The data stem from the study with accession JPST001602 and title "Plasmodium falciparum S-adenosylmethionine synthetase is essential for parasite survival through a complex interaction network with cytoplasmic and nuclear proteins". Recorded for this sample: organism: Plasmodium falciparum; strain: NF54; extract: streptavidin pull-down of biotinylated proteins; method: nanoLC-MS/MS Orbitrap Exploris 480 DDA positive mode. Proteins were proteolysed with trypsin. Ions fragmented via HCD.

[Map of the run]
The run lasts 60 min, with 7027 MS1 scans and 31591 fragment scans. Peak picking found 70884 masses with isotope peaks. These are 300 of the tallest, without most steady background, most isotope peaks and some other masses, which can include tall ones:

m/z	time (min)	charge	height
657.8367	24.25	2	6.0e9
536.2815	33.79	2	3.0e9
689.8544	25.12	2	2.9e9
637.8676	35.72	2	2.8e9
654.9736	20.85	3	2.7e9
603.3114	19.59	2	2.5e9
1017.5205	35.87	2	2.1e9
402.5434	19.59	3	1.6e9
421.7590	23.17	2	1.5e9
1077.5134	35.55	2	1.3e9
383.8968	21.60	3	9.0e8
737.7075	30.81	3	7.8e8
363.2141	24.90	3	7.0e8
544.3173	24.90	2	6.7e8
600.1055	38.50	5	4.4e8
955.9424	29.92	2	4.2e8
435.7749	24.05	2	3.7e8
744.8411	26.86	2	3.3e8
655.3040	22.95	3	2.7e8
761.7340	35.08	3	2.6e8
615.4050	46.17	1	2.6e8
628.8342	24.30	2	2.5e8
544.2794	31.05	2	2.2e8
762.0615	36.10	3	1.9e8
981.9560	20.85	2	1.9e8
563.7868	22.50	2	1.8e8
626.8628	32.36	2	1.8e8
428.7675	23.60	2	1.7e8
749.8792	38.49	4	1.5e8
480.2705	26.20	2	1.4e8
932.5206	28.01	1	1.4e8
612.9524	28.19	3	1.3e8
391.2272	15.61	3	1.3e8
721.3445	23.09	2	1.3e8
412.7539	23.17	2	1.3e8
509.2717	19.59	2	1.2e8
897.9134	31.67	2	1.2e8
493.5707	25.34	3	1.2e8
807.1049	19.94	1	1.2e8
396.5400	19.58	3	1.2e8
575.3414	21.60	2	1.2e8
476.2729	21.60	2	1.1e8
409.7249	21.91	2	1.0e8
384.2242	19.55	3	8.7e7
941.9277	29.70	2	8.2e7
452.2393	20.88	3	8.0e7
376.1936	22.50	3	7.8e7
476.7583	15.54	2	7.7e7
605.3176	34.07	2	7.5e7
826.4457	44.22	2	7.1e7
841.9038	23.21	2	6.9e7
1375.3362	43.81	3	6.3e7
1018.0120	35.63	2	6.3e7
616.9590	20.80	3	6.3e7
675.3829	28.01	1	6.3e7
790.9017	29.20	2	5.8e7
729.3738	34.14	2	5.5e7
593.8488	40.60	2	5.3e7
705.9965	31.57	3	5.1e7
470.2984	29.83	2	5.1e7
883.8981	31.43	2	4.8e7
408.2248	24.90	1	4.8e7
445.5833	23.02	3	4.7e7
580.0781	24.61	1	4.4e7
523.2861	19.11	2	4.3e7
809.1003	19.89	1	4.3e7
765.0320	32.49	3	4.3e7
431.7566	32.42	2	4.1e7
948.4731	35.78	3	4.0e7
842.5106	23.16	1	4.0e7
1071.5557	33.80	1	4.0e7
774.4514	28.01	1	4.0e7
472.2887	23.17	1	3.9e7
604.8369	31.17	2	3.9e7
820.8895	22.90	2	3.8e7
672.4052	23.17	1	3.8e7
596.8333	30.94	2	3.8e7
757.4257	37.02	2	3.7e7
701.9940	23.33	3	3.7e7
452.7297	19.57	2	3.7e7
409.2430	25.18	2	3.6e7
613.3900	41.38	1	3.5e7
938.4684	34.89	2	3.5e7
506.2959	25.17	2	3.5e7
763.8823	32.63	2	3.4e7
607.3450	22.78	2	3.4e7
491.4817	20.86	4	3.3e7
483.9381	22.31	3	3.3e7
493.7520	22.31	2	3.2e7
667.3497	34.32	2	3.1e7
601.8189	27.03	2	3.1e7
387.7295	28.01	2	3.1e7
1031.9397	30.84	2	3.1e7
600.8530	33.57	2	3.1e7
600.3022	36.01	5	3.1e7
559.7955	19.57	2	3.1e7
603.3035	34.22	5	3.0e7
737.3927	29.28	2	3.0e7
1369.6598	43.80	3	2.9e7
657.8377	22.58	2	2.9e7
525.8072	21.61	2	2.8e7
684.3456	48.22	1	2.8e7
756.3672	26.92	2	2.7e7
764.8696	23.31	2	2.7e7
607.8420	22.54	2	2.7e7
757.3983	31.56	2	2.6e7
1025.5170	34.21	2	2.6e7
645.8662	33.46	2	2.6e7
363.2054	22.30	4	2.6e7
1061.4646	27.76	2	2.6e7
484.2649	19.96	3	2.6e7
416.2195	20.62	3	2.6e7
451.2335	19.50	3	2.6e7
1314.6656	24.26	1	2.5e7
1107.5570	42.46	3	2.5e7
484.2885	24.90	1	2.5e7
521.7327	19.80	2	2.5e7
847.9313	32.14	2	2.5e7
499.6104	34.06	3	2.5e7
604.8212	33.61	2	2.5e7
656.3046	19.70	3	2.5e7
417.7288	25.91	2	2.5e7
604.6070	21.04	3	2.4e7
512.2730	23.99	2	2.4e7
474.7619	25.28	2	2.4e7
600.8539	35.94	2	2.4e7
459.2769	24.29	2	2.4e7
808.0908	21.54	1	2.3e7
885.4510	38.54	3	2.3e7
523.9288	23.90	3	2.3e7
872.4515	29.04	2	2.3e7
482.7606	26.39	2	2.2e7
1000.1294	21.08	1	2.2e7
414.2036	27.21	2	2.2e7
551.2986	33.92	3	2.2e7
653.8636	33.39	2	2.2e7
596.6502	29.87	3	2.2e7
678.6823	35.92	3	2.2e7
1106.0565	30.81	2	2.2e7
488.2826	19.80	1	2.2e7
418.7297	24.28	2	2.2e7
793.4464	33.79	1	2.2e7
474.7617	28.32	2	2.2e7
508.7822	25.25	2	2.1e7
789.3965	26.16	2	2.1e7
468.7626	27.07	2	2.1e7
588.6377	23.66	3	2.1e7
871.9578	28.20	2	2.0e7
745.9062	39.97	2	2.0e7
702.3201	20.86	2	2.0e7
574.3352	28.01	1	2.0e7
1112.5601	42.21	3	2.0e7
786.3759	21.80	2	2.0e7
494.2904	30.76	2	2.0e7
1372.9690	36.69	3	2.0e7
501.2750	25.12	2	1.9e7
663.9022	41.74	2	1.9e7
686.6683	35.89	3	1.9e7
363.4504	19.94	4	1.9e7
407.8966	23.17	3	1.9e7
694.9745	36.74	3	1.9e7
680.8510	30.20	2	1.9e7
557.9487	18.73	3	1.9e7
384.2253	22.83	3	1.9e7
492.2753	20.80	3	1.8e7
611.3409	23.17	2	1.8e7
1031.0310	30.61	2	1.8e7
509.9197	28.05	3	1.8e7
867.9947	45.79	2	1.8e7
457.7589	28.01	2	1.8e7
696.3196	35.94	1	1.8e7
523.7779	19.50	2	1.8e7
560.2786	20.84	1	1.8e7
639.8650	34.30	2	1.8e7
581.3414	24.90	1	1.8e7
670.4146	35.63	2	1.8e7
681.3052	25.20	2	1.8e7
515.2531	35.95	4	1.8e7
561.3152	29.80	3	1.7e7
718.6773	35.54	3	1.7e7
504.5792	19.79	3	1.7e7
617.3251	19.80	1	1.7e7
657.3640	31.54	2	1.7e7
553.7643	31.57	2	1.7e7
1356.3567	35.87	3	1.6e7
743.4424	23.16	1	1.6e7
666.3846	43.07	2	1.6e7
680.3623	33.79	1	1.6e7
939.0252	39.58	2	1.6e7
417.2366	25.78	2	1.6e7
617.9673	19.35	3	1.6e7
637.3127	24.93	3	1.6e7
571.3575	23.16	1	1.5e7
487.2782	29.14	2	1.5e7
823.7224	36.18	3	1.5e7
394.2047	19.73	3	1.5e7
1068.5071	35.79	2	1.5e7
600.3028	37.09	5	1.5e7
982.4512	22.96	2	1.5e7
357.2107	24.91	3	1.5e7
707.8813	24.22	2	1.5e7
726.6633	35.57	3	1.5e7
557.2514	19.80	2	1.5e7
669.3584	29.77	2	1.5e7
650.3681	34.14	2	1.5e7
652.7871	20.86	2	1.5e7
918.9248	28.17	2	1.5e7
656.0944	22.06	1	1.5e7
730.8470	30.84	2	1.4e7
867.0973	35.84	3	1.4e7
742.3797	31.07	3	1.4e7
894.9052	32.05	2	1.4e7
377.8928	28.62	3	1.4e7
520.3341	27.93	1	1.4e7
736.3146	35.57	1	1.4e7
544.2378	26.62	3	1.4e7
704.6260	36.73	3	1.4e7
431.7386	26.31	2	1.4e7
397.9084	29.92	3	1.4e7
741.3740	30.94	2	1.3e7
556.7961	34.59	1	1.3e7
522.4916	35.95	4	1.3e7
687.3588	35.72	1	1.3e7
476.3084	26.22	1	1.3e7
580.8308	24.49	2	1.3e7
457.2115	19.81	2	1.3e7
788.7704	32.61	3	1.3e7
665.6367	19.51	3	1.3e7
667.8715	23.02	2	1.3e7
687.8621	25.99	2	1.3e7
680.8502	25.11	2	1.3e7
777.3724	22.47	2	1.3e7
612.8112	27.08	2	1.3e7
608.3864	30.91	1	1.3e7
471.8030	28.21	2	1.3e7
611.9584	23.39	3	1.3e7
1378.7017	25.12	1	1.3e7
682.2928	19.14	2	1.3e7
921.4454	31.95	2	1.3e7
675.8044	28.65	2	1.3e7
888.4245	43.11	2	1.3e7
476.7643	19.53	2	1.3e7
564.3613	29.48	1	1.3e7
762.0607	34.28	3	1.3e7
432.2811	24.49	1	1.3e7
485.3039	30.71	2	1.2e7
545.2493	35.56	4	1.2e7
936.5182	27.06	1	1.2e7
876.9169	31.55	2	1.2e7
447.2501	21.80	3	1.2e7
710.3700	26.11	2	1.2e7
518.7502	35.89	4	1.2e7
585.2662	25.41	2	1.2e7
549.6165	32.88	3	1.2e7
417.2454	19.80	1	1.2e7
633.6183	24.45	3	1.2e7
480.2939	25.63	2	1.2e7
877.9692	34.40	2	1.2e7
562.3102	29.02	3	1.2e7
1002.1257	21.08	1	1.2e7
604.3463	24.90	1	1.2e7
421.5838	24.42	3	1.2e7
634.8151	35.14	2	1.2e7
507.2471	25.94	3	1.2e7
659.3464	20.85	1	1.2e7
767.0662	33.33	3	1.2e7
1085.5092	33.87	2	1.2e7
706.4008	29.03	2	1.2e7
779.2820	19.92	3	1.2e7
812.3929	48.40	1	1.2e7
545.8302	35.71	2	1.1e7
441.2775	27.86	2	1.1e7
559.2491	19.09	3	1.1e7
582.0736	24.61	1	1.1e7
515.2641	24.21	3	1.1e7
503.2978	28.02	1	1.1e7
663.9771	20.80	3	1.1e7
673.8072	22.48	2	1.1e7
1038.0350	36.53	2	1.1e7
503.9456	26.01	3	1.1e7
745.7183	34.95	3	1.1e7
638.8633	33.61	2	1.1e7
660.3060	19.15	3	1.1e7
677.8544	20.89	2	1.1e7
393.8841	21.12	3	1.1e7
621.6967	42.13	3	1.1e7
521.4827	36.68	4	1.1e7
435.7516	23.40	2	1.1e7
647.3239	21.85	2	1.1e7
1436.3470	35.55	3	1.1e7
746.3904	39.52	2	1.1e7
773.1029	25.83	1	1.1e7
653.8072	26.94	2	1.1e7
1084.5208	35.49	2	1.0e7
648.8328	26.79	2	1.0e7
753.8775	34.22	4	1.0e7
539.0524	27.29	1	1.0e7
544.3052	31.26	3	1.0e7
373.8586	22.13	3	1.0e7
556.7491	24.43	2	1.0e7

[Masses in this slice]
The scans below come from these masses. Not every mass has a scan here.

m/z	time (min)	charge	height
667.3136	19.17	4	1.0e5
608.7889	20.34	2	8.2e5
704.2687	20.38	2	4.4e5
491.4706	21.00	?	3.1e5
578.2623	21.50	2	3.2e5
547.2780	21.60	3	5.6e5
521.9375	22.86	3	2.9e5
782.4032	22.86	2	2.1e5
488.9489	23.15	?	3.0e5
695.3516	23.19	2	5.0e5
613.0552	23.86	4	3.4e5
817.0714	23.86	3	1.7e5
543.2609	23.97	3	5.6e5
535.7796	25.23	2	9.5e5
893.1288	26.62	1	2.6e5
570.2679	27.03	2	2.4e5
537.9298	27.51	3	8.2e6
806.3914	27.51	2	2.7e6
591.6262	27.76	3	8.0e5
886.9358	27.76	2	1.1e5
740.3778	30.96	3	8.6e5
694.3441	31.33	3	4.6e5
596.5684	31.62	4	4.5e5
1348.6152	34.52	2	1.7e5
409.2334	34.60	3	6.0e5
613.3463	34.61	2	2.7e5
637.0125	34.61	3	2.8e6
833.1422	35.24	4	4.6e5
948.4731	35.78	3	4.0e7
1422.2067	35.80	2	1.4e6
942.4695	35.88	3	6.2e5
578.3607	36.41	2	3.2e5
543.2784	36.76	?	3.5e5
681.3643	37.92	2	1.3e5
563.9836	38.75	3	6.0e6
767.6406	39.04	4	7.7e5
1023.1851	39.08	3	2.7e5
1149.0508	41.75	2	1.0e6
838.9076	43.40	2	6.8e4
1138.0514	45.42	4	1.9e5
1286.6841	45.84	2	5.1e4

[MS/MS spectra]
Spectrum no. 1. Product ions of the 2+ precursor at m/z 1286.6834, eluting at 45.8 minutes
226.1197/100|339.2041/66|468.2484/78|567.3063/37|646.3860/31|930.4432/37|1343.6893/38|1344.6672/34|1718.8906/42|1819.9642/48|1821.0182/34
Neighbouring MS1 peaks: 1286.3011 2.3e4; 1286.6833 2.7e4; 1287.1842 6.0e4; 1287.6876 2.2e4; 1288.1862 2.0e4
Peak assignments:
| m/z | ion |
|---|---|
| 646.3860 | y6 |
| 1718.8906 | y16 |
| 1819.9642 | y17 |
| 1344.6672 | b12 |
| 339.2041 | int(PQI) |
| 468.2484 | int(PQIE) |
Suggested sequence: SVPQIEVTFDIDANGILNVTALDK
Estimated confidence: 0.60

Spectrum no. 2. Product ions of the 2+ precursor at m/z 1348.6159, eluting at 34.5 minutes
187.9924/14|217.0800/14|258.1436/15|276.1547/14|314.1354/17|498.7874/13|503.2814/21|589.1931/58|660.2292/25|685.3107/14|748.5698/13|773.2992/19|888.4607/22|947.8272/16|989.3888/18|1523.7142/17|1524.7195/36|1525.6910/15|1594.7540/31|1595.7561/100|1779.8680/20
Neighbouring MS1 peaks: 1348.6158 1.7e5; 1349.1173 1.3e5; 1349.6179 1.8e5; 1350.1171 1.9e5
Peak assignments:
| m/z | ion |
|---|---|
| 276.1547 | y2 |
| 503.2814 | y4 |
| 1523.7142 | y13 |
| 1594.7540 | y14 |
| 217.0800 | b2 |
| 989.3888 | b9 |
| 258.1436 | y2-H2O |
| 314.1354 | int(PDT) |
| 589.1931 | int(PDTC[+57.0215]D) |
| 660.2292 | int(PDTC[+57.0215]DA) |
Suggested sequence: TDIPDTC[+57.0215]DAIATDC[+57.0215]FLNGNVNIEK
Estimated confidence: 0.90

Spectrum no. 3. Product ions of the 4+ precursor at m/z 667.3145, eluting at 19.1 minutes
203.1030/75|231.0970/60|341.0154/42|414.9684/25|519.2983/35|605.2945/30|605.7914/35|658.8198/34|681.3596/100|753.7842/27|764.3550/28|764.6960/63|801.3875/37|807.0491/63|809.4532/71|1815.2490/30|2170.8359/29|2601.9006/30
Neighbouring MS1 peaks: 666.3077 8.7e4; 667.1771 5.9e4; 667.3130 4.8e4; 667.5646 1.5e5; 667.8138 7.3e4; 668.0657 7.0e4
Peak assignments:
| m/z | ion |
|---|---|
| 681.3596 | y5 |
| 809.4532 | y6 |
| 231.0970 | b2 |
| 203.1030 | a2 |
Suggested sequence: TEQQANDQQKNDDDNIKYEITR
Estimated confidence: 0.60

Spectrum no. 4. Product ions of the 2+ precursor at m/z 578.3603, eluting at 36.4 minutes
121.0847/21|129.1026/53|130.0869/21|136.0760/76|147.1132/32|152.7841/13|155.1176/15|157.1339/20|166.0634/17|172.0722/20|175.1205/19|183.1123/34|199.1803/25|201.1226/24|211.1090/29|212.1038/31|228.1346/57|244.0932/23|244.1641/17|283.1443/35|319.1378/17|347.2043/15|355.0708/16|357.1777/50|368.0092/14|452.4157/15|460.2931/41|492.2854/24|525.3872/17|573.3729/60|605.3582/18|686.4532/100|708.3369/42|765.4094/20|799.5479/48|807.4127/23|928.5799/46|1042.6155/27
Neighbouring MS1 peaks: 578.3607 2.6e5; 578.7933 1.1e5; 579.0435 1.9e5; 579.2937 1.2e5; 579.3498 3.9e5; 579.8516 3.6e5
Peak assignments:
| m/z | ion |
|---|---|
| 175.1205 | y1 |
| 347.2043 | y3 |
| 460.2931 | y4 |
| 573.3729 | y5 |
| 686.4532 | y6 |
| 799.5479 | y7 |
| 928.5799 | y8 |
| 1042.6155 | y9 |
| 228.1346 | b2 |
| 357.1777 | b3 |
| 211.1090 | b2-NH3 |
| 244.0932 | int(NE) |
Suggested sequence: LNELLLLTAR
Estimated confidence: 0.99

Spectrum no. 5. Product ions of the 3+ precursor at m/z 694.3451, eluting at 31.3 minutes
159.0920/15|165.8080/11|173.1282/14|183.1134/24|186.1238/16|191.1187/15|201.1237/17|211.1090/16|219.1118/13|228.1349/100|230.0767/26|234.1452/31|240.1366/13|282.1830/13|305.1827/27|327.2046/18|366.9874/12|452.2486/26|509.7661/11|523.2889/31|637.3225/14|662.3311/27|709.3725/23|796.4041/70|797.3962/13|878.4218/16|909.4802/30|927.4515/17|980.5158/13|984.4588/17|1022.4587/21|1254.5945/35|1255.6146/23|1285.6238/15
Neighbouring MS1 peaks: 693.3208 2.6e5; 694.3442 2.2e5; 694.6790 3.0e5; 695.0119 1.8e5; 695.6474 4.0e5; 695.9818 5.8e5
Peak assignments:
| m/z | ion |
|---|---|
| 234.1452 | y2 |
| 305.1827 | y3 |
| 452.2486 | y4 |
| 523.2889 | y5 |
| 709.3725 | y6 |
| 796.4041 | y7 |
| 909.4802 | y8 |
| 980.5158 | y9 |
| 1254.5945 | y11 |
| 927.4515 | y16++ |
| 984.4588 | y17++ |
| 228.1349 | b2 |
| 327.2046 | b3 |
| 1285.6238 | b11 |
| 211.1090 | b2-NH3 |
| 173.1282 | int(LS-CO) |
| 183.1134 | int(LS-H2O) |
| 191.1187 | int(AF-CO) |
| 201.1237 | int(LS) |
| 219.1118 | int(AF) |
| 159.0920 | imm. W |
Suggested sequence: INVEDQKNC[+57.0215]ALSWAFASK
Estimated confidence: 0.99

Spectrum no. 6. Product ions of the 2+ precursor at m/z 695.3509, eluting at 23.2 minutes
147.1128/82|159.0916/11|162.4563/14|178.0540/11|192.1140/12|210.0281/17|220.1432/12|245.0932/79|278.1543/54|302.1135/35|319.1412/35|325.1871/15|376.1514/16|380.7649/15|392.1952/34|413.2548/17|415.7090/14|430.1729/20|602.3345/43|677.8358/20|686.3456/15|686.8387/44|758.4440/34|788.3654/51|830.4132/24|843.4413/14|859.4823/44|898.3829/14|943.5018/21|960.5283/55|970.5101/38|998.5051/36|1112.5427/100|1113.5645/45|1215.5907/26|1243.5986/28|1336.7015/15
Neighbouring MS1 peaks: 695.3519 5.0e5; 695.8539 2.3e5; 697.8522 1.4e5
Peak assignments:
| m/z | ion |
|---|---|
| 147.1128 | y1 |
| 278.1543 | y2 |
| 392.1952 | y3 |
| 602.3345 | y5 |
| 758.4440 | y6 |
| 859.4823 | y7 |
| 960.5283 | y8 |
| 245.0932 | b2 |
| 302.1135 | b3 |
| 430.1729 | b4 |
| 788.3654 | b7 |
| 998.5051 | b9 |
| 1112.5427 | b10 |
| 1243.5986 | b11 |
| 943.5018 | y8-NH3 |
| 970.5101 | a9 |
| 1215.5907 | a11 |
| 686.3456 | precursor-H2O++ |
| 686.8387 | precursor-NH3++ |
| 325.1871 | int(PIN) |
Suggested sequence: FN[-17.0265]GQTTRPINMK
Estimated confidence: 0.70
Alternative assignments: FNGQ[-17.0265]TTRPINMK (0.05)
These differ only in where the modification sits.

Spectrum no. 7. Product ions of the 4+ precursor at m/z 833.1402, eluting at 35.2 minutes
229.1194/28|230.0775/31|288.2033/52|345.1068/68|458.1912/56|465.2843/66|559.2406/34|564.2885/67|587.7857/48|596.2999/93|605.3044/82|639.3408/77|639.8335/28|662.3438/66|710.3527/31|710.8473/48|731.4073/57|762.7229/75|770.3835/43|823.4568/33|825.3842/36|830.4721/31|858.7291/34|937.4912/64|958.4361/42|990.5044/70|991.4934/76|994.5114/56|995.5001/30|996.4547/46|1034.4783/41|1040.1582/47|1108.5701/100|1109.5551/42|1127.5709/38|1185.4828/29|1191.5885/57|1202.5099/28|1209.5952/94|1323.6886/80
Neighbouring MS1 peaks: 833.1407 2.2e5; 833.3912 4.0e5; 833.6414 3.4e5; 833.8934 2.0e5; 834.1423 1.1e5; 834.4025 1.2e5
Peak assignments:
| m/z | ion |
|---|---|
| 288.2033 | y2 |
| 731.4073 | y6 |
| 830.4721 | y7 |
| 990.5044 | y8 |
| 1127.5709 | y9 |
| 564.2885 | y9++ |
| 1323.6886 | y11 |
| 662.3438 | y11++ |
| 770.3835 | y13++ |
| 958.4361 | y23+++ |
| 996.4547 | y24+++ |
| 1109.5551 | y9-H2O |
| 1209.5952 | y10-NH3 |
| 605.3044 | y10-NH3++ |
Suggested sequence: ASALNNWC[+57.0215]EKMEENLSEPVHC[+57.0215]VSLNEIR
Estimated confidence: 0.90

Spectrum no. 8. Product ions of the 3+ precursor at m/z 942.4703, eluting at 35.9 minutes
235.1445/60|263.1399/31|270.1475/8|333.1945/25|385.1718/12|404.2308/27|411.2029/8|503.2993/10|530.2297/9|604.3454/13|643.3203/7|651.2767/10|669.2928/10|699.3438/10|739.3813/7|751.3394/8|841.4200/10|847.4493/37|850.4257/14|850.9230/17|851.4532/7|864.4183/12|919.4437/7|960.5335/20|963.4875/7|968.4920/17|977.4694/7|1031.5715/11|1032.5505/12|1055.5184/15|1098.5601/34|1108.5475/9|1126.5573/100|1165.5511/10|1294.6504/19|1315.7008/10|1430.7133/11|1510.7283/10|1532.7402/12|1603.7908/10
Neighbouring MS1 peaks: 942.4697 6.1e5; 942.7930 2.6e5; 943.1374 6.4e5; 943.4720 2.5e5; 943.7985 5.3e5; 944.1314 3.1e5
Peak assignments:
| m/z | ion |
|---|---|
| 333.1945 | y2 |
| 404.2308 | y3 |
| 503.2993 | y4 |
| 604.3454 | y5 |
| 847.4493 | y7 |
| 960.5335 | y8 |
| 1031.5715 | y9 |
| 1430.7133 | y14 |
| 850.4257 | y17++ |
| 263.1399 | b2 |
| 968.4920 | b8 |
| 1055.5184 | b9 |
| 1126.5573 | b10 |
| 1294.6504 | b12 |
| 1510.7283 | b14 |
| 841.4200 | y17-H2O++ |
| 1108.5475 | b10-H2O |
| 235.1445 | a2 |
| 1098.5601 | a10 |
| 270.1475 | int(PAT) |
| 385.1718 | int(PATD) |
| 850.9230 | y17++ iso1 |
Suggested sequence: YVLTGRYDSAPATDGSGT[-18.0106]ALGWTVAWK
Estimated confidence: 0.45
Alternative assignments: YVLTGRYDSAPATDGS[-18.0106]GTALGWTVAWK (0.40); YVLTGRYDSAPATD[-18.0106]GSGTALGWTVAWK (0.05)
These differ only in where the modification sits.

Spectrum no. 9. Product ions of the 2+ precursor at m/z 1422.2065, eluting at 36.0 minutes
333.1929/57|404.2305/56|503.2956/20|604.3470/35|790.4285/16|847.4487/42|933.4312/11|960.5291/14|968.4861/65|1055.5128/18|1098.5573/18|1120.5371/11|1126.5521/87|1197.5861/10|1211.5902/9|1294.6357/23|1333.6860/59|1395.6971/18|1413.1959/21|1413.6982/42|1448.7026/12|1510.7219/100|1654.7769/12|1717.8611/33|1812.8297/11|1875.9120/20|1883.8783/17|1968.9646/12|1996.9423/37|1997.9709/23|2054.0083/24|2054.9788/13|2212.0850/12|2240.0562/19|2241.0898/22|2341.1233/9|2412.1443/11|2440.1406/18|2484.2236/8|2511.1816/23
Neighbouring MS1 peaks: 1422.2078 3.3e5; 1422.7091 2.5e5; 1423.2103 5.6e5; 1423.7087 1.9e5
Peak assignments:
| m/z | ion |
|---|---|
| 333.1929 | y2 |
| 404.2305 | y3 |
| 503.2956 | y4 |
| 604.3470 | y5 |
| 790.4285 | y6 |
| 847.4487 | y7 |
| 960.5291 | y8 |
| 1333.6860 | y13 |
| 1448.7026 | y14 |
| 1717.8611 | y17 |
| 1875.9120 | y19 |
| 968.4861 | b8 |
| 1055.5128 | b9 |
| 1126.5521 | b10 |
| 1294.6357 | b12 |
| 1395.6971 | b13 |
| 1510.7219 | b14 |
| 1654.7769 | b16 |
| 1812.8297 | b18 |
| 1883.8783 | b19 |
| 1996.9423 | b20 |
| 2054.0083 | b21 |
| 2240.0562 | b22 |
| 1120.5371 | b22++ |
| 2341.1233 | b23 |
| 2440.1406 | b24 |
| 2511.1816 | b25 |
| 933.4312 | b19-H2O++ |
| 1211.5902 | b24-H2O++ |
| 1098.5573 | a10 |
| 1968.9646 | a20 |
| 1413.1959 | precursor-H2O++ |
| 1413.6982 | precursor-NH3++ |
Suggested sequence: YVLTGRYDSAPATDGSGTALGWTVAWK
Estimated confidence: 0.99

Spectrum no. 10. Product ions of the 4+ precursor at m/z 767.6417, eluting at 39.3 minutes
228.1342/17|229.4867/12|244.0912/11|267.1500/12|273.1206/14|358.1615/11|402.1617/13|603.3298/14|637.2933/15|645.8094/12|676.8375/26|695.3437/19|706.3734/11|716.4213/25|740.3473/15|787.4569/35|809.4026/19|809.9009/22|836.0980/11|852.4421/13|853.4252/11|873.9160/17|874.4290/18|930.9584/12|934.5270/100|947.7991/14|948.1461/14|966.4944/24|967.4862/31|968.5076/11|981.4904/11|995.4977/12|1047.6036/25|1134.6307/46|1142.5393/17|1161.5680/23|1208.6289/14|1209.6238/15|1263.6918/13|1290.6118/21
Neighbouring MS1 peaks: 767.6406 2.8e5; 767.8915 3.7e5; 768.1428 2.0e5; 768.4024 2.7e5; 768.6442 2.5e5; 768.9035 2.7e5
Peak assignments:
| m/z | ion |
|---|---|
| 706.3734 | y6 |
| 967.4862 | y8 |
| 1161.5680 | y10 |
| 1290.6118 | y11 |
| 645.8094 | y11++ |
| 695.3437 | y12++ |
| 809.4026 | y14++ |
| 873.9160 | y15++ |
| 228.1342 | b2 |
| 966.4944 | b9 |
| 1208.6289 | b11 |
| 637.2933 | y11-NH3++ |
| 358.1615 | int(IED) |
| 809.9009 | y14++ iso1 |
| 1209.6238 | b11 iso1 |
Suggested sequence: NLSVVHSTQIEIEDIVEGHNFSETLTR
Estimated confidence: 0.90

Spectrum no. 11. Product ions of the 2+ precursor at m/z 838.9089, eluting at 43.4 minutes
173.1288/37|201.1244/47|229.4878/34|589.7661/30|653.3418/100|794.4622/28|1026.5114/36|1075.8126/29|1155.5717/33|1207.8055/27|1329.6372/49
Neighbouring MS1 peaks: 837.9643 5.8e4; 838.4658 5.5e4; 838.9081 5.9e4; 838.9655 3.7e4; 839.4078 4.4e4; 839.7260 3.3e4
Peak assignments:
| m/z | ion |
|---|---|
| 653.3418 | y5 |
| 1026.5114 | y8 |
| 1155.5717 | y9 |
| 1329.6372 | y11 |
| 201.1244 | b2 |
| 173.1288 | a2 |
Suggested sequence: SLFSSEEMLPSFFR
Estimated confidence: 0.90

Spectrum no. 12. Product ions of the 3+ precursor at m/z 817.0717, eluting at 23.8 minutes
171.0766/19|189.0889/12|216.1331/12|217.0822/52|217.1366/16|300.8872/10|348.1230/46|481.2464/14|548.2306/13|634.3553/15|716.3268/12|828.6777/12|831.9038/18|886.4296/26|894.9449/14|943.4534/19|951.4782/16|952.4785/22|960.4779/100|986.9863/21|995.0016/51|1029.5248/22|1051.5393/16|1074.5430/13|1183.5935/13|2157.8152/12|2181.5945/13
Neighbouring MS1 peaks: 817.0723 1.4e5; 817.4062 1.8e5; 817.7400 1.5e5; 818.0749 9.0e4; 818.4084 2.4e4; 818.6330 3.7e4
Peak assignments:
| m/z | ion |
|---|---|
| 634.3553 | y6 |
| 960.4779 | y9 |
| 894.9449 | y16++ |
| 951.4782 | y17++ |
| 995.0016 | y18++ |
| 1051.5393 | y19++ |
| 217.0822 | b2 |
| 348.1230 | b3 |
| 548.2306 | b5 |
| 216.1331 | y2-H2O |
| 943.4534 | y9-NH3 |
| 886.4296 | y16-NH3++ |
| 189.0889 | a2 |
Suggested sequence: TDMLSLQNEESKIPNDKSANSK
Estimated confidence: 0.45
Alternative assignments: TDMLSIQNEESKIPNDKSANSK (0.45)
The I/L forms fit the peaks equally well.

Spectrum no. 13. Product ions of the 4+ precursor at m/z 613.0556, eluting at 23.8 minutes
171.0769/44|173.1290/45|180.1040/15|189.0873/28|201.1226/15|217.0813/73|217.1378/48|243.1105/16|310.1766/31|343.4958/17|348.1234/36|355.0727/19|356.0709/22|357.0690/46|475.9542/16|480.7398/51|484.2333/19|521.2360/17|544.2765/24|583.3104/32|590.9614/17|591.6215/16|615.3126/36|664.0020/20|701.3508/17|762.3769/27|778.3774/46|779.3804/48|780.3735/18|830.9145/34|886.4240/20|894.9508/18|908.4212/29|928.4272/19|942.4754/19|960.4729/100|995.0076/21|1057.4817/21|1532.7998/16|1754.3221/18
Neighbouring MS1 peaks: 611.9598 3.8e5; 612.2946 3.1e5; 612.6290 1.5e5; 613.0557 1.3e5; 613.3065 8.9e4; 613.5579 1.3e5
Peak assignments:
| m/z | ion |
|---|---|
| 960.4729 | y9 |
| 480.7398 | y9++ |
| 830.9145 | y15++ |
| 894.9508 | y16++ |
| 995.0076 | y18++ |
| 217.0813 | b2 |
| 348.1234 | b3 |
| 908.4212 | b16++ |
| 701.3508 | b19+++ |
| 942.4754 | y9-H2O |
| 886.4240 | y16-NH3++ |
| 189.0873 | a2 |
Suggested sequence: TDMLSLQNEESKIPNDKSANSK
Estimated confidence: 0.45
Alternative assignments: TDMLSIQNEESKIPNDKSANSK (0.45)
The I/L forms fit the peaks equally well.
Likely interfering peptide: KPEEVTNEEYASFYK [z=3] - y2 310.1766, y4 544.2765, b5 583.3104, y5 615.3126, y6 778.3774

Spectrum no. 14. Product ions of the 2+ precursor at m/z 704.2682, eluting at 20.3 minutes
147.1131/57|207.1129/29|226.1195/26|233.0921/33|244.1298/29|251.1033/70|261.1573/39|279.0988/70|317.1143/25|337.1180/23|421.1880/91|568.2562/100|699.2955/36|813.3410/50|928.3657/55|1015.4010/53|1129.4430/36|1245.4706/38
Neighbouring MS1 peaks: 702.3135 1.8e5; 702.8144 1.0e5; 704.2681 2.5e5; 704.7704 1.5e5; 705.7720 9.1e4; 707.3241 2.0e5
Peak assignments:
| m/z | ion |
|---|---|
| 147.1131 | y1 |
| 261.1573 | y2 |
| 421.1880 | y3 |
| 568.2562 | y4 |
| 699.2955 | y5 |
| 813.3410 | y6 |
| 928.3657 | y7 |
| 1015.4010 | y8 |
| 1129.4430 | y9 |
| 279.0988 | b2 |
| 244.1298 | y2-NH3 |
| 251.1033 | a2 |
Suggested sequence: YDNSDNMFC[+57.0215]NK
Estimated confidence: 0.99

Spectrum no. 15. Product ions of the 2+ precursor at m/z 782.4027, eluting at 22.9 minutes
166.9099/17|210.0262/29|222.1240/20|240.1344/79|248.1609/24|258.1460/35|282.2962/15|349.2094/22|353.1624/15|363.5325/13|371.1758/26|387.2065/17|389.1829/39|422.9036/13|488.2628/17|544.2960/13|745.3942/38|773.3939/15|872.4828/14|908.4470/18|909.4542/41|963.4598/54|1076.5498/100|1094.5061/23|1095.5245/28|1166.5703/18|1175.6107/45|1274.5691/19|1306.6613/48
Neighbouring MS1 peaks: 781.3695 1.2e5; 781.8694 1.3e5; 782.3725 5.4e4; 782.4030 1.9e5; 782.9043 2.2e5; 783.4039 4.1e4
Peak assignments:
| m/z | ion |
|---|---|
| 248.1609 | y2 |
| 349.2094 | y3 |
| 963.4598 | y8 |
| 1076.5498 | y9 |
| 1175.6107 | y10 |
| 1306.6613 | y11 |
| 258.1460 | b2 |
| 389.1829 | b3 |
| 240.1344 | b2-H2O |
| 371.1758 | b3-H2O |
| 773.3939 | precursor-H2O++ |
Suggested sequence: EKMVLNEEEITTK
Estimated confidence: 0.99

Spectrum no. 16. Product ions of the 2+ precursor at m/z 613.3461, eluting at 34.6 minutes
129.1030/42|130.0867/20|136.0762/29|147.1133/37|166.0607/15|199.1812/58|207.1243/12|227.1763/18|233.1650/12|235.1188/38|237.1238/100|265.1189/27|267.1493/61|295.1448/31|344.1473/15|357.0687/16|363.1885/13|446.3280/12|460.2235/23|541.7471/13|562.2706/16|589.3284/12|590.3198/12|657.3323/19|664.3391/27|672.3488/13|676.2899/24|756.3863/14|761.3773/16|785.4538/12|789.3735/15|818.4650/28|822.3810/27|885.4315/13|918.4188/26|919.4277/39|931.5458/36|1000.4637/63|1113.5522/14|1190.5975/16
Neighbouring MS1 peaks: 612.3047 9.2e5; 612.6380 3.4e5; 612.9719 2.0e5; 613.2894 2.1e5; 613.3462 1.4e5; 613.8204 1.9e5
Peak assignments:
| m/z | ion |
|---|---|
| 147.1133 | y1 |
| 818.4650 | y7 |
| 931.5458 | y8 |
| 295.1448 | b2 |
| 129.1030 | y1-H2O |
| 130.0867 | y1-NH3 |
| 267.1493 | a2 |
| 344.1473 | int(DLD) |
Suggested sequence: FFLSDLDKLK
Estimated confidence: 0.90
Likely interfering peptide: LLDEVFFSEK [z=2] - b2 227.1763, y3 363.1885, y7 885.4315, y8 1000.4637, y9 1113.5522

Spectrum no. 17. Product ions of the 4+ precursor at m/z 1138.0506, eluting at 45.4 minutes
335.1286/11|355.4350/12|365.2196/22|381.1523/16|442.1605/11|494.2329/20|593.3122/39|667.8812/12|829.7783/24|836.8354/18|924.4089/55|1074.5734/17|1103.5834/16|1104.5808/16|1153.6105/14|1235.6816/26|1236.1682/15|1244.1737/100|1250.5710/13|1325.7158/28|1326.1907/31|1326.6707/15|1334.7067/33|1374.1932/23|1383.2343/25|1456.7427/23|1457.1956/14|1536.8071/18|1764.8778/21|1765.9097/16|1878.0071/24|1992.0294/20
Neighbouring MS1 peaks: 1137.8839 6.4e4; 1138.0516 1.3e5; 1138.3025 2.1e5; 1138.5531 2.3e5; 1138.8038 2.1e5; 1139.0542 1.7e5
Peak assignments:
| m/z | ion |
|---|---|
| 1334.7067 | y11 |
| 1536.8071 | y13 |
| 1764.8778 | y15 |
| 1878.0071 | y16 |
| 1992.0294 | y17 |
| 1103.5834 | y19++ |
| 1244.1737 | y22++ |
| 829.7783 | y22+++ |
| 1325.7158 | y23++ |
| 381.1523 | b3 |
| 494.2329 | b4 |
| 593.3122 | b5 |
| 924.4089 | b8 |
| 836.8354 | b14++ |
| 1235.6816 | y22-NH3++ |
| 1374.1932 | y24-NH3++ |
| 442.1605 | int(DPND) |
Suggested sequence: NEHLVSEDPNDDC[+57.0215]FINYPLATINLDISDPYKEISEDLIK
Estimated confidence: 0.90

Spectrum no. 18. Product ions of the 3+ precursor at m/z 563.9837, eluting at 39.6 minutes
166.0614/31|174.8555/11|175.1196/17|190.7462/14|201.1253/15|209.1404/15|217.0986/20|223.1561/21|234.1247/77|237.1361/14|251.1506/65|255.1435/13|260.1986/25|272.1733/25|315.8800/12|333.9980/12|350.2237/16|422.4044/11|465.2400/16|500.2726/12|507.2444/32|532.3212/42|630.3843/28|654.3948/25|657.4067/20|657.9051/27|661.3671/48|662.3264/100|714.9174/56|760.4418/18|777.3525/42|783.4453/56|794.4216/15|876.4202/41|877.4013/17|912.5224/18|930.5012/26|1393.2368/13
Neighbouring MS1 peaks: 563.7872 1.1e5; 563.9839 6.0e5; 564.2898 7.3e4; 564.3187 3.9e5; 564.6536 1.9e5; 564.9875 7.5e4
Peak assignments:
| m/z | ion |
|---|---|
| 175.1196 | y1 |
| 272.1733 | y2 |
| 532.3212 | y4 |
| 661.3671 | y5 |
| 760.4418 | y6 |
| 654.3948 | b6 |
| 783.4453 | b7 |
| 930.5012 | b8 |
| 255.1435 | y2-NH3 |
Suggested sequence: RVLVADEFVEFLPR
Estimated confidence: 0.99

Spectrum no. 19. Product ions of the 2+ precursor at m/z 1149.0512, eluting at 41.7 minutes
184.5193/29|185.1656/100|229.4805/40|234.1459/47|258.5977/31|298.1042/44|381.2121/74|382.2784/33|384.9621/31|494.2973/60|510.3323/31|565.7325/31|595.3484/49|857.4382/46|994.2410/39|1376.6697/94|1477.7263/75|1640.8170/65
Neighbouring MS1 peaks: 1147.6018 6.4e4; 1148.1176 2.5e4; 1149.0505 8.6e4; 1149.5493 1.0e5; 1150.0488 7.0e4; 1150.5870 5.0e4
Peak assignments:
| m/z | ion |
|---|---|
| 234.1459 | y2 |
| 381.2121 | y3 |
| 494.2973 | y4 |
| 595.3484 | y5 |
| 1376.6697 | y11 |
| 1477.7263 | y12 |
| 1640.8170 | y13 |
| 185.1656 | a2 |
Suggested sequence: LVEGEEYTYDNEFLTIFSK
Estimated confidence: 0.90

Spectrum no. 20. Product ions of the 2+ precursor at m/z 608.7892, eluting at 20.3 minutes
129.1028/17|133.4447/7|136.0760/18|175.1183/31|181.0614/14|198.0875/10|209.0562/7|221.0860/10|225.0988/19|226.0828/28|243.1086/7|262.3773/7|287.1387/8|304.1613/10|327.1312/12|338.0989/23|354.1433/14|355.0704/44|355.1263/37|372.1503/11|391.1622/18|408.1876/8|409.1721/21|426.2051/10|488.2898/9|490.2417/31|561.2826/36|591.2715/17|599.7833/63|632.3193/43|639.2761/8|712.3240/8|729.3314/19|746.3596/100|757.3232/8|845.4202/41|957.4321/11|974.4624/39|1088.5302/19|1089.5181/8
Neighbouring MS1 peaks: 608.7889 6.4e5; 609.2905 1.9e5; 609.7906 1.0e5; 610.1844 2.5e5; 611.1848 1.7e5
Peak assignments:
| m/z | ion |
|---|---|
| 175.1183 | y1 |
| 304.1613 | y2 |
| 490.2417 | y3 |
| 561.2826 | y4 |
| 632.3193 | y5 |
| 746.3596 | y6 |
| 845.4202 | y7 |
| 974.4624 | y8 |
| 1088.5302 | y9 |
| 243.1086 | b2 |
| 372.1503 | b3 |
| 287.1387 | y2-NH3 |
| 729.3314 | y6-NH3 |
| 957.4321 | y8-NH3 |
| 225.0988 | b2-H2O |
| 226.0828 | b2-NH3 |
| 354.1433 | b3-H2O |
| 355.1263 | b3-NH3 |
| 639.2761 | b6-NH3 |
| 599.7833 | precursor-H2O++ |
Suggested sequence: QNEVNAAWER
Estimated confidence: 0.99

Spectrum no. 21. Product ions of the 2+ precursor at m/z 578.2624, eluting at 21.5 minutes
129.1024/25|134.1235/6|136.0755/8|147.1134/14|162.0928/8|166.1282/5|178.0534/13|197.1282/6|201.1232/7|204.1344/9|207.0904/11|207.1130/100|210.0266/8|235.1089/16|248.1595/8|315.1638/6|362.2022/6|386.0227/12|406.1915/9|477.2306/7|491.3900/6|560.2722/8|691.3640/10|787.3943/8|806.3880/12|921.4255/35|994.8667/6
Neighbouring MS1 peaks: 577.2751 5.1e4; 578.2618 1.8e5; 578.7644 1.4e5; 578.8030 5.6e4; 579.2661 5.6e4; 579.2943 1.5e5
Peak assignments:
| m/z | ion |
|---|---|
| 147.1134 | y1 |
| 248.1595 | y2 |
| 362.2022 | y3 |
| 477.2306 | y4 |
| 691.3640 | y6 |
| 806.3880 | y7 |
| 921.4255 | y8 |
| 235.1089 | b2 |
| 129.1024 | y1-H2O |
| 560.2722 | y5-H2O |
| 207.1130 | a2 |
Suggested sequence: SFDDLTDNTK
Estimated confidence: 0.99

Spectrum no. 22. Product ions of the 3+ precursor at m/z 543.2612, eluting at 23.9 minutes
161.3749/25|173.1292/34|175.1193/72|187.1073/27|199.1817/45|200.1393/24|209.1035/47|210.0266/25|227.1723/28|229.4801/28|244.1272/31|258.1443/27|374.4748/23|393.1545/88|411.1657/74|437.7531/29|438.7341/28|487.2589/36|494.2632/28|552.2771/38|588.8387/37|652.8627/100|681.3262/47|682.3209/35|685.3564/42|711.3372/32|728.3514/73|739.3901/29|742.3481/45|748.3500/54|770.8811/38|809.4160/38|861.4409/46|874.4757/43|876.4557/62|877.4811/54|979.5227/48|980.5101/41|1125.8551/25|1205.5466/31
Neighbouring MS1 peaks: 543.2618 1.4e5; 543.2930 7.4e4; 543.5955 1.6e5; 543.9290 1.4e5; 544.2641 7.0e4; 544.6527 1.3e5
Peak assignments:
| m/z | ion |
|---|---|
| 175.1193 | y1 |
| 552.2771 | y4 |
| 681.3262 | y5 |
| 809.4160 | y6 |
| 979.5227 | y8 |
| 742.3481 | y12++ |
| 770.8811 | y13++ |
Suggested sequence: SGDEM[+15.9949]IGLKEYVDR
Estimated confidence: 0.99

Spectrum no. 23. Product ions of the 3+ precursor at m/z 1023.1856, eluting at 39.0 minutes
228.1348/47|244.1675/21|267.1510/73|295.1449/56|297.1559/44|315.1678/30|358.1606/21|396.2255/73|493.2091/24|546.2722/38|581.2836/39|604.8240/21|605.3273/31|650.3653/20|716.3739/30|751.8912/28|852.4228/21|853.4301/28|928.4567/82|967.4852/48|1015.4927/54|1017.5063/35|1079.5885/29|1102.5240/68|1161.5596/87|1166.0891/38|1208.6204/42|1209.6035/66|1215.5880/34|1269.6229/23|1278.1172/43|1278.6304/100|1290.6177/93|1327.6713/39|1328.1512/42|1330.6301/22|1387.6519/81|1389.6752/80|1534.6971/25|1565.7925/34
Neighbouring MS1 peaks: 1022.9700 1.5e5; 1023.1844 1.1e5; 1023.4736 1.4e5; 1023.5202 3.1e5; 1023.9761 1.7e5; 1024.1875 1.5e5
Same neutral mass as scan 10, at another charge and at about the same time. Recurring here: that scan's b2, b11, y8, y10 and y11.
Peak assignments:
| m/z | ion |
|---|---|
| 853.4301 | y7 |
| 967.4852 | y8 |
| 1161.5596 | y10 |
| 581.2836 | y10++ |
| 1290.6177 | y11 |
| 1389.6752 | y12 |
| 751.8912 | y13++ |
| 1166.0891 | y20++ |
| 1209.6035 | y21++ |
| 1278.1172 | y22++ |
| 1327.6713 | y23++ |
| 228.1348 | b2 |
| 315.1678 | b3 |
| 650.3653 | b6 |
| 1079.5885 | b10 |
| 1208.6204 | b11 |
| 604.8240 | b11++ |
| 1565.7925 | b14 |
| 1269.6229 | y22-NH3++ |
| 297.1559 | b3-H2O |
| 396.2255 | b4-H2O |
| 1017.5063 | precursor-NH3+++ |
| 358.1606 | int(IED) |
| 605.3273 | b11++ iso1 |
Suggested sequence: NLSVVHSTQIEIEDIVEGHNFSETLTR
Estimated confidence: 0.99

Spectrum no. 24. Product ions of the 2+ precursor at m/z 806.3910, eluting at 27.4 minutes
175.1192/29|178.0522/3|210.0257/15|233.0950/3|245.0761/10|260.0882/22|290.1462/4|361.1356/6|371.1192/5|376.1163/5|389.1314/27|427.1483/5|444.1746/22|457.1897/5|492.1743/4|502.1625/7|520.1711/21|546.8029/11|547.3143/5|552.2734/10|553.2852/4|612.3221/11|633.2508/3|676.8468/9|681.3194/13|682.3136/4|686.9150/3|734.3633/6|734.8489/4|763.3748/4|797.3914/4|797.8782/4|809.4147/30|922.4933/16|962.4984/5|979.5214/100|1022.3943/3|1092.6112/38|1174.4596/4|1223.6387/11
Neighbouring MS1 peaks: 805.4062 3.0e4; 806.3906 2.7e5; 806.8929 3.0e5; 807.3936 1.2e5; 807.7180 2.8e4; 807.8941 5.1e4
Compared with scan 22, this peptide measures about 15.99 Da lighter. The peaks in common include that scan's y1, y4, y5, y6 and y8. Shifted by that mass, divided by the ion's charge: scan 22's y12++ to 734.3633.
Peak assignments:
| m/z | ion |
|---|---|
| 175.1192 | y1 |
| 290.1462 | y2 |
| 552.2734 | y4 |
| 681.3194 | y5 |
| 809.4147 | y6 |
| 922.4933 | y7 |
| 979.5214 | y8 |
| 1092.6112 | y9 |
| 546.8029 | y9++ |
| 1223.6387 | y10 |
| 612.3221 | y10++ |
| 676.8468 | y11++ |
| 734.3633 | y12++ |
| 260.0882 | b3 |
| 389.1314 | b4 |
| 520.1711 | b5 |
| 633.2508 | b6 |
| 962.4984 | y8-NH3 |
| 371.1192 | b4-H2O |
| 502.1625 | b5-H2O |
| 361.1356 | a4 |
| 492.1743 | a5 |
| 797.3914 | precursor-H2O++ |
| 797.8782 | precursor-NH3++ |
| 245.0761 | int(DE) |
| 376.1163 | int(DEM) |
Suggested sequence: SGDEMIGLKEYVDR
Estimated confidence: 0.99

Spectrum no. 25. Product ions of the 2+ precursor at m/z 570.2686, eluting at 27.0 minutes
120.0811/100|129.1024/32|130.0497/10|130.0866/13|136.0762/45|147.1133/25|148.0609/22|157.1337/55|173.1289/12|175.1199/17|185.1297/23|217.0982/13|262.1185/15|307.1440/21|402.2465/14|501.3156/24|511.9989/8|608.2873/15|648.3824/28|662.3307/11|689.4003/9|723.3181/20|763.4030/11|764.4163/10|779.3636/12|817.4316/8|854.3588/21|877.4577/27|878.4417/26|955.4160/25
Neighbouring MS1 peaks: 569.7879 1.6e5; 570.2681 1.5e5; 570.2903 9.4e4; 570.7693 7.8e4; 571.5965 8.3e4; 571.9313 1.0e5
Peak assignments:
| m/z | ion |
|---|---|
| 147.1133 | y1 |
| 307.1440 | y2 |
| 608.2873 | y5 |
| 723.3181 | y6 |
| 854.3588 | y7 |
| 955.4160 | y8 |
| 185.1297 | b2 |
| 129.1024 | y1-H2O |
| 130.0866 | y1-NH3 |
| 157.1337 | a2 |
Suggested sequence: ALTMDGMIC[+57.0215]K
Estimated confidence: 0.99

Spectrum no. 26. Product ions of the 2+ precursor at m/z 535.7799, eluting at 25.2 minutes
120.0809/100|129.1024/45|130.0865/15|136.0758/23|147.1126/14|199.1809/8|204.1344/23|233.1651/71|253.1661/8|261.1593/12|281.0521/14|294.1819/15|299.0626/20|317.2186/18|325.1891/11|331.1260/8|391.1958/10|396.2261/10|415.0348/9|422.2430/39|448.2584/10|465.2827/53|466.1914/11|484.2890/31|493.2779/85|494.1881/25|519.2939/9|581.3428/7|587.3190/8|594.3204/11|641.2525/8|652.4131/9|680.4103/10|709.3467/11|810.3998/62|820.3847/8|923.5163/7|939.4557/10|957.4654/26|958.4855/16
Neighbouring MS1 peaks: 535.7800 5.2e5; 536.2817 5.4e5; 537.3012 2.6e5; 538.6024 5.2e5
Peak assignments:
| m/z | ion |
|---|---|
| 147.1126 | y1 |
| 204.1344 | y2 |
| 317.2186 | y3 |
| 594.3204 | y5 |
| 709.3467 | y6 |
| 810.3998 | y7 |
| 957.4654 | y8 |
| 261.1593 | b2 |
| 129.1024 | y1-H2O |
| 130.0865 | y1-NH3 |
| 939.4557 | y8-H2O |
| 233.1651 | a2 |
| 331.1260 | int(TDN) |
| 391.1958 | int(NYI) |
| 494.1881 | int(TDNY) |
| 120.0809 | imm. F |
| 136.0758 | imm. Y |
Suggested sequence: IFTDNYIGK
Estimated confidence: 0.99

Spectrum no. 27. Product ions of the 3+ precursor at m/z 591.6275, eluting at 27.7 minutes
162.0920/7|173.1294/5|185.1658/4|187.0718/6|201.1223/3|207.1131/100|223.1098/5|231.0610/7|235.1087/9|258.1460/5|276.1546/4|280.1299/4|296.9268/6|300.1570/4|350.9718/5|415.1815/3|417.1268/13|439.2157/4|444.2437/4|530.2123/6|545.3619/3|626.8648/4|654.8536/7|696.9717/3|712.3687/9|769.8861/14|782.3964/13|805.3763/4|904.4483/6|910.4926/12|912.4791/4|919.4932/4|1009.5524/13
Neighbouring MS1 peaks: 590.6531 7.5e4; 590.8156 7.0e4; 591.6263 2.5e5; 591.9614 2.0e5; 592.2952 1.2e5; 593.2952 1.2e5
Peak assignments:
| m/z | ion |
|---|---|
| 276.1546 | y2 |
| 439.2157 | y3 |
| 782.3964 | y6 |
| 910.4926 | y7 |
| 1009.5524 | y8 |
| 654.8536 | y11++ |
| 712.3687 | y12++ |
| 769.8861 | y13++ |
| 235.1087 | b2 |
| 258.1460 | y2-H2O |
| 805.3763 | b14-NH3++ |
| 207.1131 | a2 |
| 187.0718 | int(GE) |
| 231.0610 | int(DD) |
| 300.1570 | int(GEI) |
| 415.1815 | int(DGEI) |
| 417.1268 | int(DDGE) |
Suggested sequence: SFDDGEIVKTELYEK
Estimated confidence: 0.99

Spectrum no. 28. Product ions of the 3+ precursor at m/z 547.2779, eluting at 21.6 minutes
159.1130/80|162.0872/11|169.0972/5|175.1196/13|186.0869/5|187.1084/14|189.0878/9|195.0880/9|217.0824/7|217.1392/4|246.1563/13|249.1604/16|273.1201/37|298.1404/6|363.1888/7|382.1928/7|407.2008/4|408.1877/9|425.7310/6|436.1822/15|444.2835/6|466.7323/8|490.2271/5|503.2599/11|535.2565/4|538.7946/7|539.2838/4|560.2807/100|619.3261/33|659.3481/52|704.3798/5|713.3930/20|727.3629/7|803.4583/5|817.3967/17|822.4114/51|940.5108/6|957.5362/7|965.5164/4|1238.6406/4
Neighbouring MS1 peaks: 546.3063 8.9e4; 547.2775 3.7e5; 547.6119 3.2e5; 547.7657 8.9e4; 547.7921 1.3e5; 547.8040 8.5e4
Peak assignments:
| m/z | ion |
|---|---|
| 363.1888 | y3 |
| 704.3798 | y6 |
| 803.4583 | y7 |
| 940.5108 | y8 |
| 619.3261 | y11++ |
| 727.3629 | y13++ |
| 187.1084 | b2 |
| 169.0972 | b2-H2O |
| 159.1130 | a2 |
| 298.1404 | int(EPA) |
Suggested sequence: SVSEPAEHVEIVSEK
Estimated confidence: 0.90

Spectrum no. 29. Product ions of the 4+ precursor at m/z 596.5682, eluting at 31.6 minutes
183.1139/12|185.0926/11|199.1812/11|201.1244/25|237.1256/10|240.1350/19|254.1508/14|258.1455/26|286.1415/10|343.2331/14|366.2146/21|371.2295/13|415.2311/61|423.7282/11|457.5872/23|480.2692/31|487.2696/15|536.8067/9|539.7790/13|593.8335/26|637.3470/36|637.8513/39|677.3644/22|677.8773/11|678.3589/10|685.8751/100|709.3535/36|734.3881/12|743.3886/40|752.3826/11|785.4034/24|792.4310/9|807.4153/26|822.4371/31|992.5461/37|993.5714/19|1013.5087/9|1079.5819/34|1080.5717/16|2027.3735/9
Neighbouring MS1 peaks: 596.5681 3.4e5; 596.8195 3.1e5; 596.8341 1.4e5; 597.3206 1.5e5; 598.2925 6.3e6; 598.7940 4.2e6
Peak assignments:
| m/z | ion |
|---|---|
| 366.2146 | y6++ |
| 423.7282 | y7++ |
| 480.2692 | y8++ |
| 536.8067 | y9++ |
| 593.8335 | y10++ |
| 637.3470 | y11++ |
| 685.8751 | y12++ |
| 457.5872 | y12+++ |
| 743.3886 | y13++ |
| 371.2295 | b3 |
| 785.4034 | b7 |
| 1013.5087 | b9 |
| 677.3644 | y12-NH3++ |
| 734.3881 | y13-H2O++ |
| 343.2331 | a3 |
| 185.0926 | int(PS) |
| 240.1350 | int(KE-H2O) |
| 258.1455 | int(KE) |
| 286.1415 | int(LDG) |
| 637.8513 | y11++ iso1 |
Suggested sequence: LKEELDGIDPSNIIDTTTRPR
Estimated confidence: 0.99

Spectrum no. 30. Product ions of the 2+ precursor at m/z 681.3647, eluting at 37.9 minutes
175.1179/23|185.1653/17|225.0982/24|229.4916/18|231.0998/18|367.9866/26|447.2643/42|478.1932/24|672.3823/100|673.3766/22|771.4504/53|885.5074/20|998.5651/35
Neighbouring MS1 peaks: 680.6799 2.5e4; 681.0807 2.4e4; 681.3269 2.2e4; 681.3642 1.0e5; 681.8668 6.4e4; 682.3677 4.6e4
Peak assignments:
| m/z | ion |
|---|---|
| 175.1179 | y1 |
| 672.3823 | y6 |
| 771.4504 | y7 |
| 998.5651 | y9 |
| 478.1932 | b4 |
Suggested sequence: [+42.0106]-SSFNLVGVINNR
Estimated confidence: 0.90

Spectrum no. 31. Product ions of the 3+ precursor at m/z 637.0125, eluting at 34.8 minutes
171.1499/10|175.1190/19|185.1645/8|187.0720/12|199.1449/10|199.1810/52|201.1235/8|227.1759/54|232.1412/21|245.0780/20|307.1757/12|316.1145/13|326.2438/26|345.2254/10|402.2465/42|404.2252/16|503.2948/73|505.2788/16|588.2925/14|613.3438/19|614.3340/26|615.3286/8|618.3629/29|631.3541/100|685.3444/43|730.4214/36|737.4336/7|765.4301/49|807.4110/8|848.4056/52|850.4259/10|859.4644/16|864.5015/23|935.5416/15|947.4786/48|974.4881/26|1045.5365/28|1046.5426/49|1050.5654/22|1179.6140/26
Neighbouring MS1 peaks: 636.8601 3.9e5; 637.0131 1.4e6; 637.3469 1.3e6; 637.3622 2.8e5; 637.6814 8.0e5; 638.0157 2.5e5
Peak assignments:
| m/z | ion |
|---|---|
| 175.1190 | y1 |
| 232.1412 | y2 |
| 345.2254 | y3 |
| 402.2465 | y4 |
| 503.2948 | y5 |
| 631.3541 | y6 |
| 730.4214 | y7 |
| 859.4644 | y8 |
| 974.4881 | y9 |
| 1045.5365 | y10 |
| 505.2788 | b4 |
| 618.3629 | b5 |
| 765.4301 | b6 |
| 864.5015 | b7 |
| 935.5416 | b8 |
| 1050.5654 | b9 |
| 1179.6140 | b10 |
| 613.3438 | y6-H2O |
| 614.3340 | y6-NH3 |
| 307.1757 | y6-H2O++ |
| 737.4336 | a6 |
| 187.0720 | int(AD) |
| 245.0780 | int(DE) |
| 316.1145 | int(ADE) |
Suggested sequence: KYNVLFVADEVQTGLGR
Estimated confidence: 0.99

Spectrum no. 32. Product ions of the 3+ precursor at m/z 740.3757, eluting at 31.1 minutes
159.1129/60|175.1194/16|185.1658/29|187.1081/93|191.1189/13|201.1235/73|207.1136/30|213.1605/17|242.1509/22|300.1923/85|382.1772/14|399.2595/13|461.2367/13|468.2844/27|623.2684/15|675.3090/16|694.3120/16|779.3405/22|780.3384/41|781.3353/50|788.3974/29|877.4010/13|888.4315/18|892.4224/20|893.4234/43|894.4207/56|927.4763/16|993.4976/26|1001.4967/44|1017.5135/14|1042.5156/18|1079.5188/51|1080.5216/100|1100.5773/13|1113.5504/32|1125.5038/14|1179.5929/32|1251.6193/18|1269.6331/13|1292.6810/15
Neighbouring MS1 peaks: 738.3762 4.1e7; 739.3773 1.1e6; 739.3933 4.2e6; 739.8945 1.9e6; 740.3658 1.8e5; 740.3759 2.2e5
Peak assignments:
| m/z | ion |
|---|---|
| 175.1194 | y1 |
| 927.4763 | y8 |
| 1042.5156 | y9 |
| 1113.5504 | y10 |
| 1269.6331 | y12 |
| 1251.6193 | y12-H2O |
Suggested sequence: DKESLTLYGVADGNTMHLVR
Estimated confidence: 0.90

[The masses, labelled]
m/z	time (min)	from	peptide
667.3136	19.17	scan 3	TEQQANDQQKNDDDNIKYEITR (uncertain)
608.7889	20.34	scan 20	QNEVNAAWER
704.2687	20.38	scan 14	YDNSDNMFC[+57.0215]NK
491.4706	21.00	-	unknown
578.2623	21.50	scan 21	SFDDLTDNTK
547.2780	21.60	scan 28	SVSEPAEHVEIVSEK
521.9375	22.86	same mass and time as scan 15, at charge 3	EKMVLNEEEITTK
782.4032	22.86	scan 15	EKMVLNEEEITTK
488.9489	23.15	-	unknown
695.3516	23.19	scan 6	FN[-17.0265]GQTTRPINMK (uncertain)
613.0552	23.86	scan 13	TDMLSLQNEESKIPNDKSANSK (I or L uncertain)
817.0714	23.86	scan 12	TDMLSLQNEESKIPNDKSANSK (I or L uncertain)
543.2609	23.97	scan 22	SGDEM[+15.9949]IGLKEYVDR
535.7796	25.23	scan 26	IFTDNYIGK
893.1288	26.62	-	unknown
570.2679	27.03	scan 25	ALTMDGMIC[+57.0215]K
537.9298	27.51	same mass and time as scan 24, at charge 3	SGDEMIGLKEYVDR
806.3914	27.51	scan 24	SGDEMIGLKEYVDR
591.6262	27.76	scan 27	SFDDGEIVKTELYEK
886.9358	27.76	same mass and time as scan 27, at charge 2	SFDDGEIVKTELYEK
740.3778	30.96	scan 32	DKESLTLYGVADGNTMHLVR
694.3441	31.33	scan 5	INVEDQKNC[+57.0215]ALSWAFASK
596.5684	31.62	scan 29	LKEELDGIDPSNIIDTTTRPR
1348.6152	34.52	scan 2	TDIPDTC[+57.0215]DAIATDC[+57.0215]FLNGNVNIEK
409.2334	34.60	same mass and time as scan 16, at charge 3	FFLSDLDKLK
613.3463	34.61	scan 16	FFLSDLDKLK
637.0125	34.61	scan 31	KYNVLFVADEVQTGLGR
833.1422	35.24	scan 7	ASALNNWC[+57.0215]EKMEENLSEPVHC[+57.0215]VSLNEIR
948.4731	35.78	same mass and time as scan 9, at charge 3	YVLTGRYDSAPATDGSGTALGWTVAWK
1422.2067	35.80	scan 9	YVLTGRYDSAPATDGSGTALGWTVAWK
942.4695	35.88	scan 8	YVLTGRYDSAPATDGSGT[-18.0106]ALGWTVAWK (site uncertain)
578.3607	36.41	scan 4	LNELLLLTAR
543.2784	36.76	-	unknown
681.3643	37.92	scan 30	[+42.0106]-SSFNLVGVINNR
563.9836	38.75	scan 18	RVLVADEFVEFLPR
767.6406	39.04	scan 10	NLSVVHSTQIEIEDIVEGHNFSETLTR
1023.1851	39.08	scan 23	NLSVVHSTQIEIEDIVEGHNFSETLTR
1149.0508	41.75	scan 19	LVEGEEYTYDNEFLTIFSK
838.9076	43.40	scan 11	SLFSSEEMLPSFFR
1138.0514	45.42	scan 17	NEHLVSEDPNDDC[+57.0215]FINYPLATINLDISDPYKEISEDLIK
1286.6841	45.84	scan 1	SVPQIEVTFDIDANGILNVTALDK (uncertain)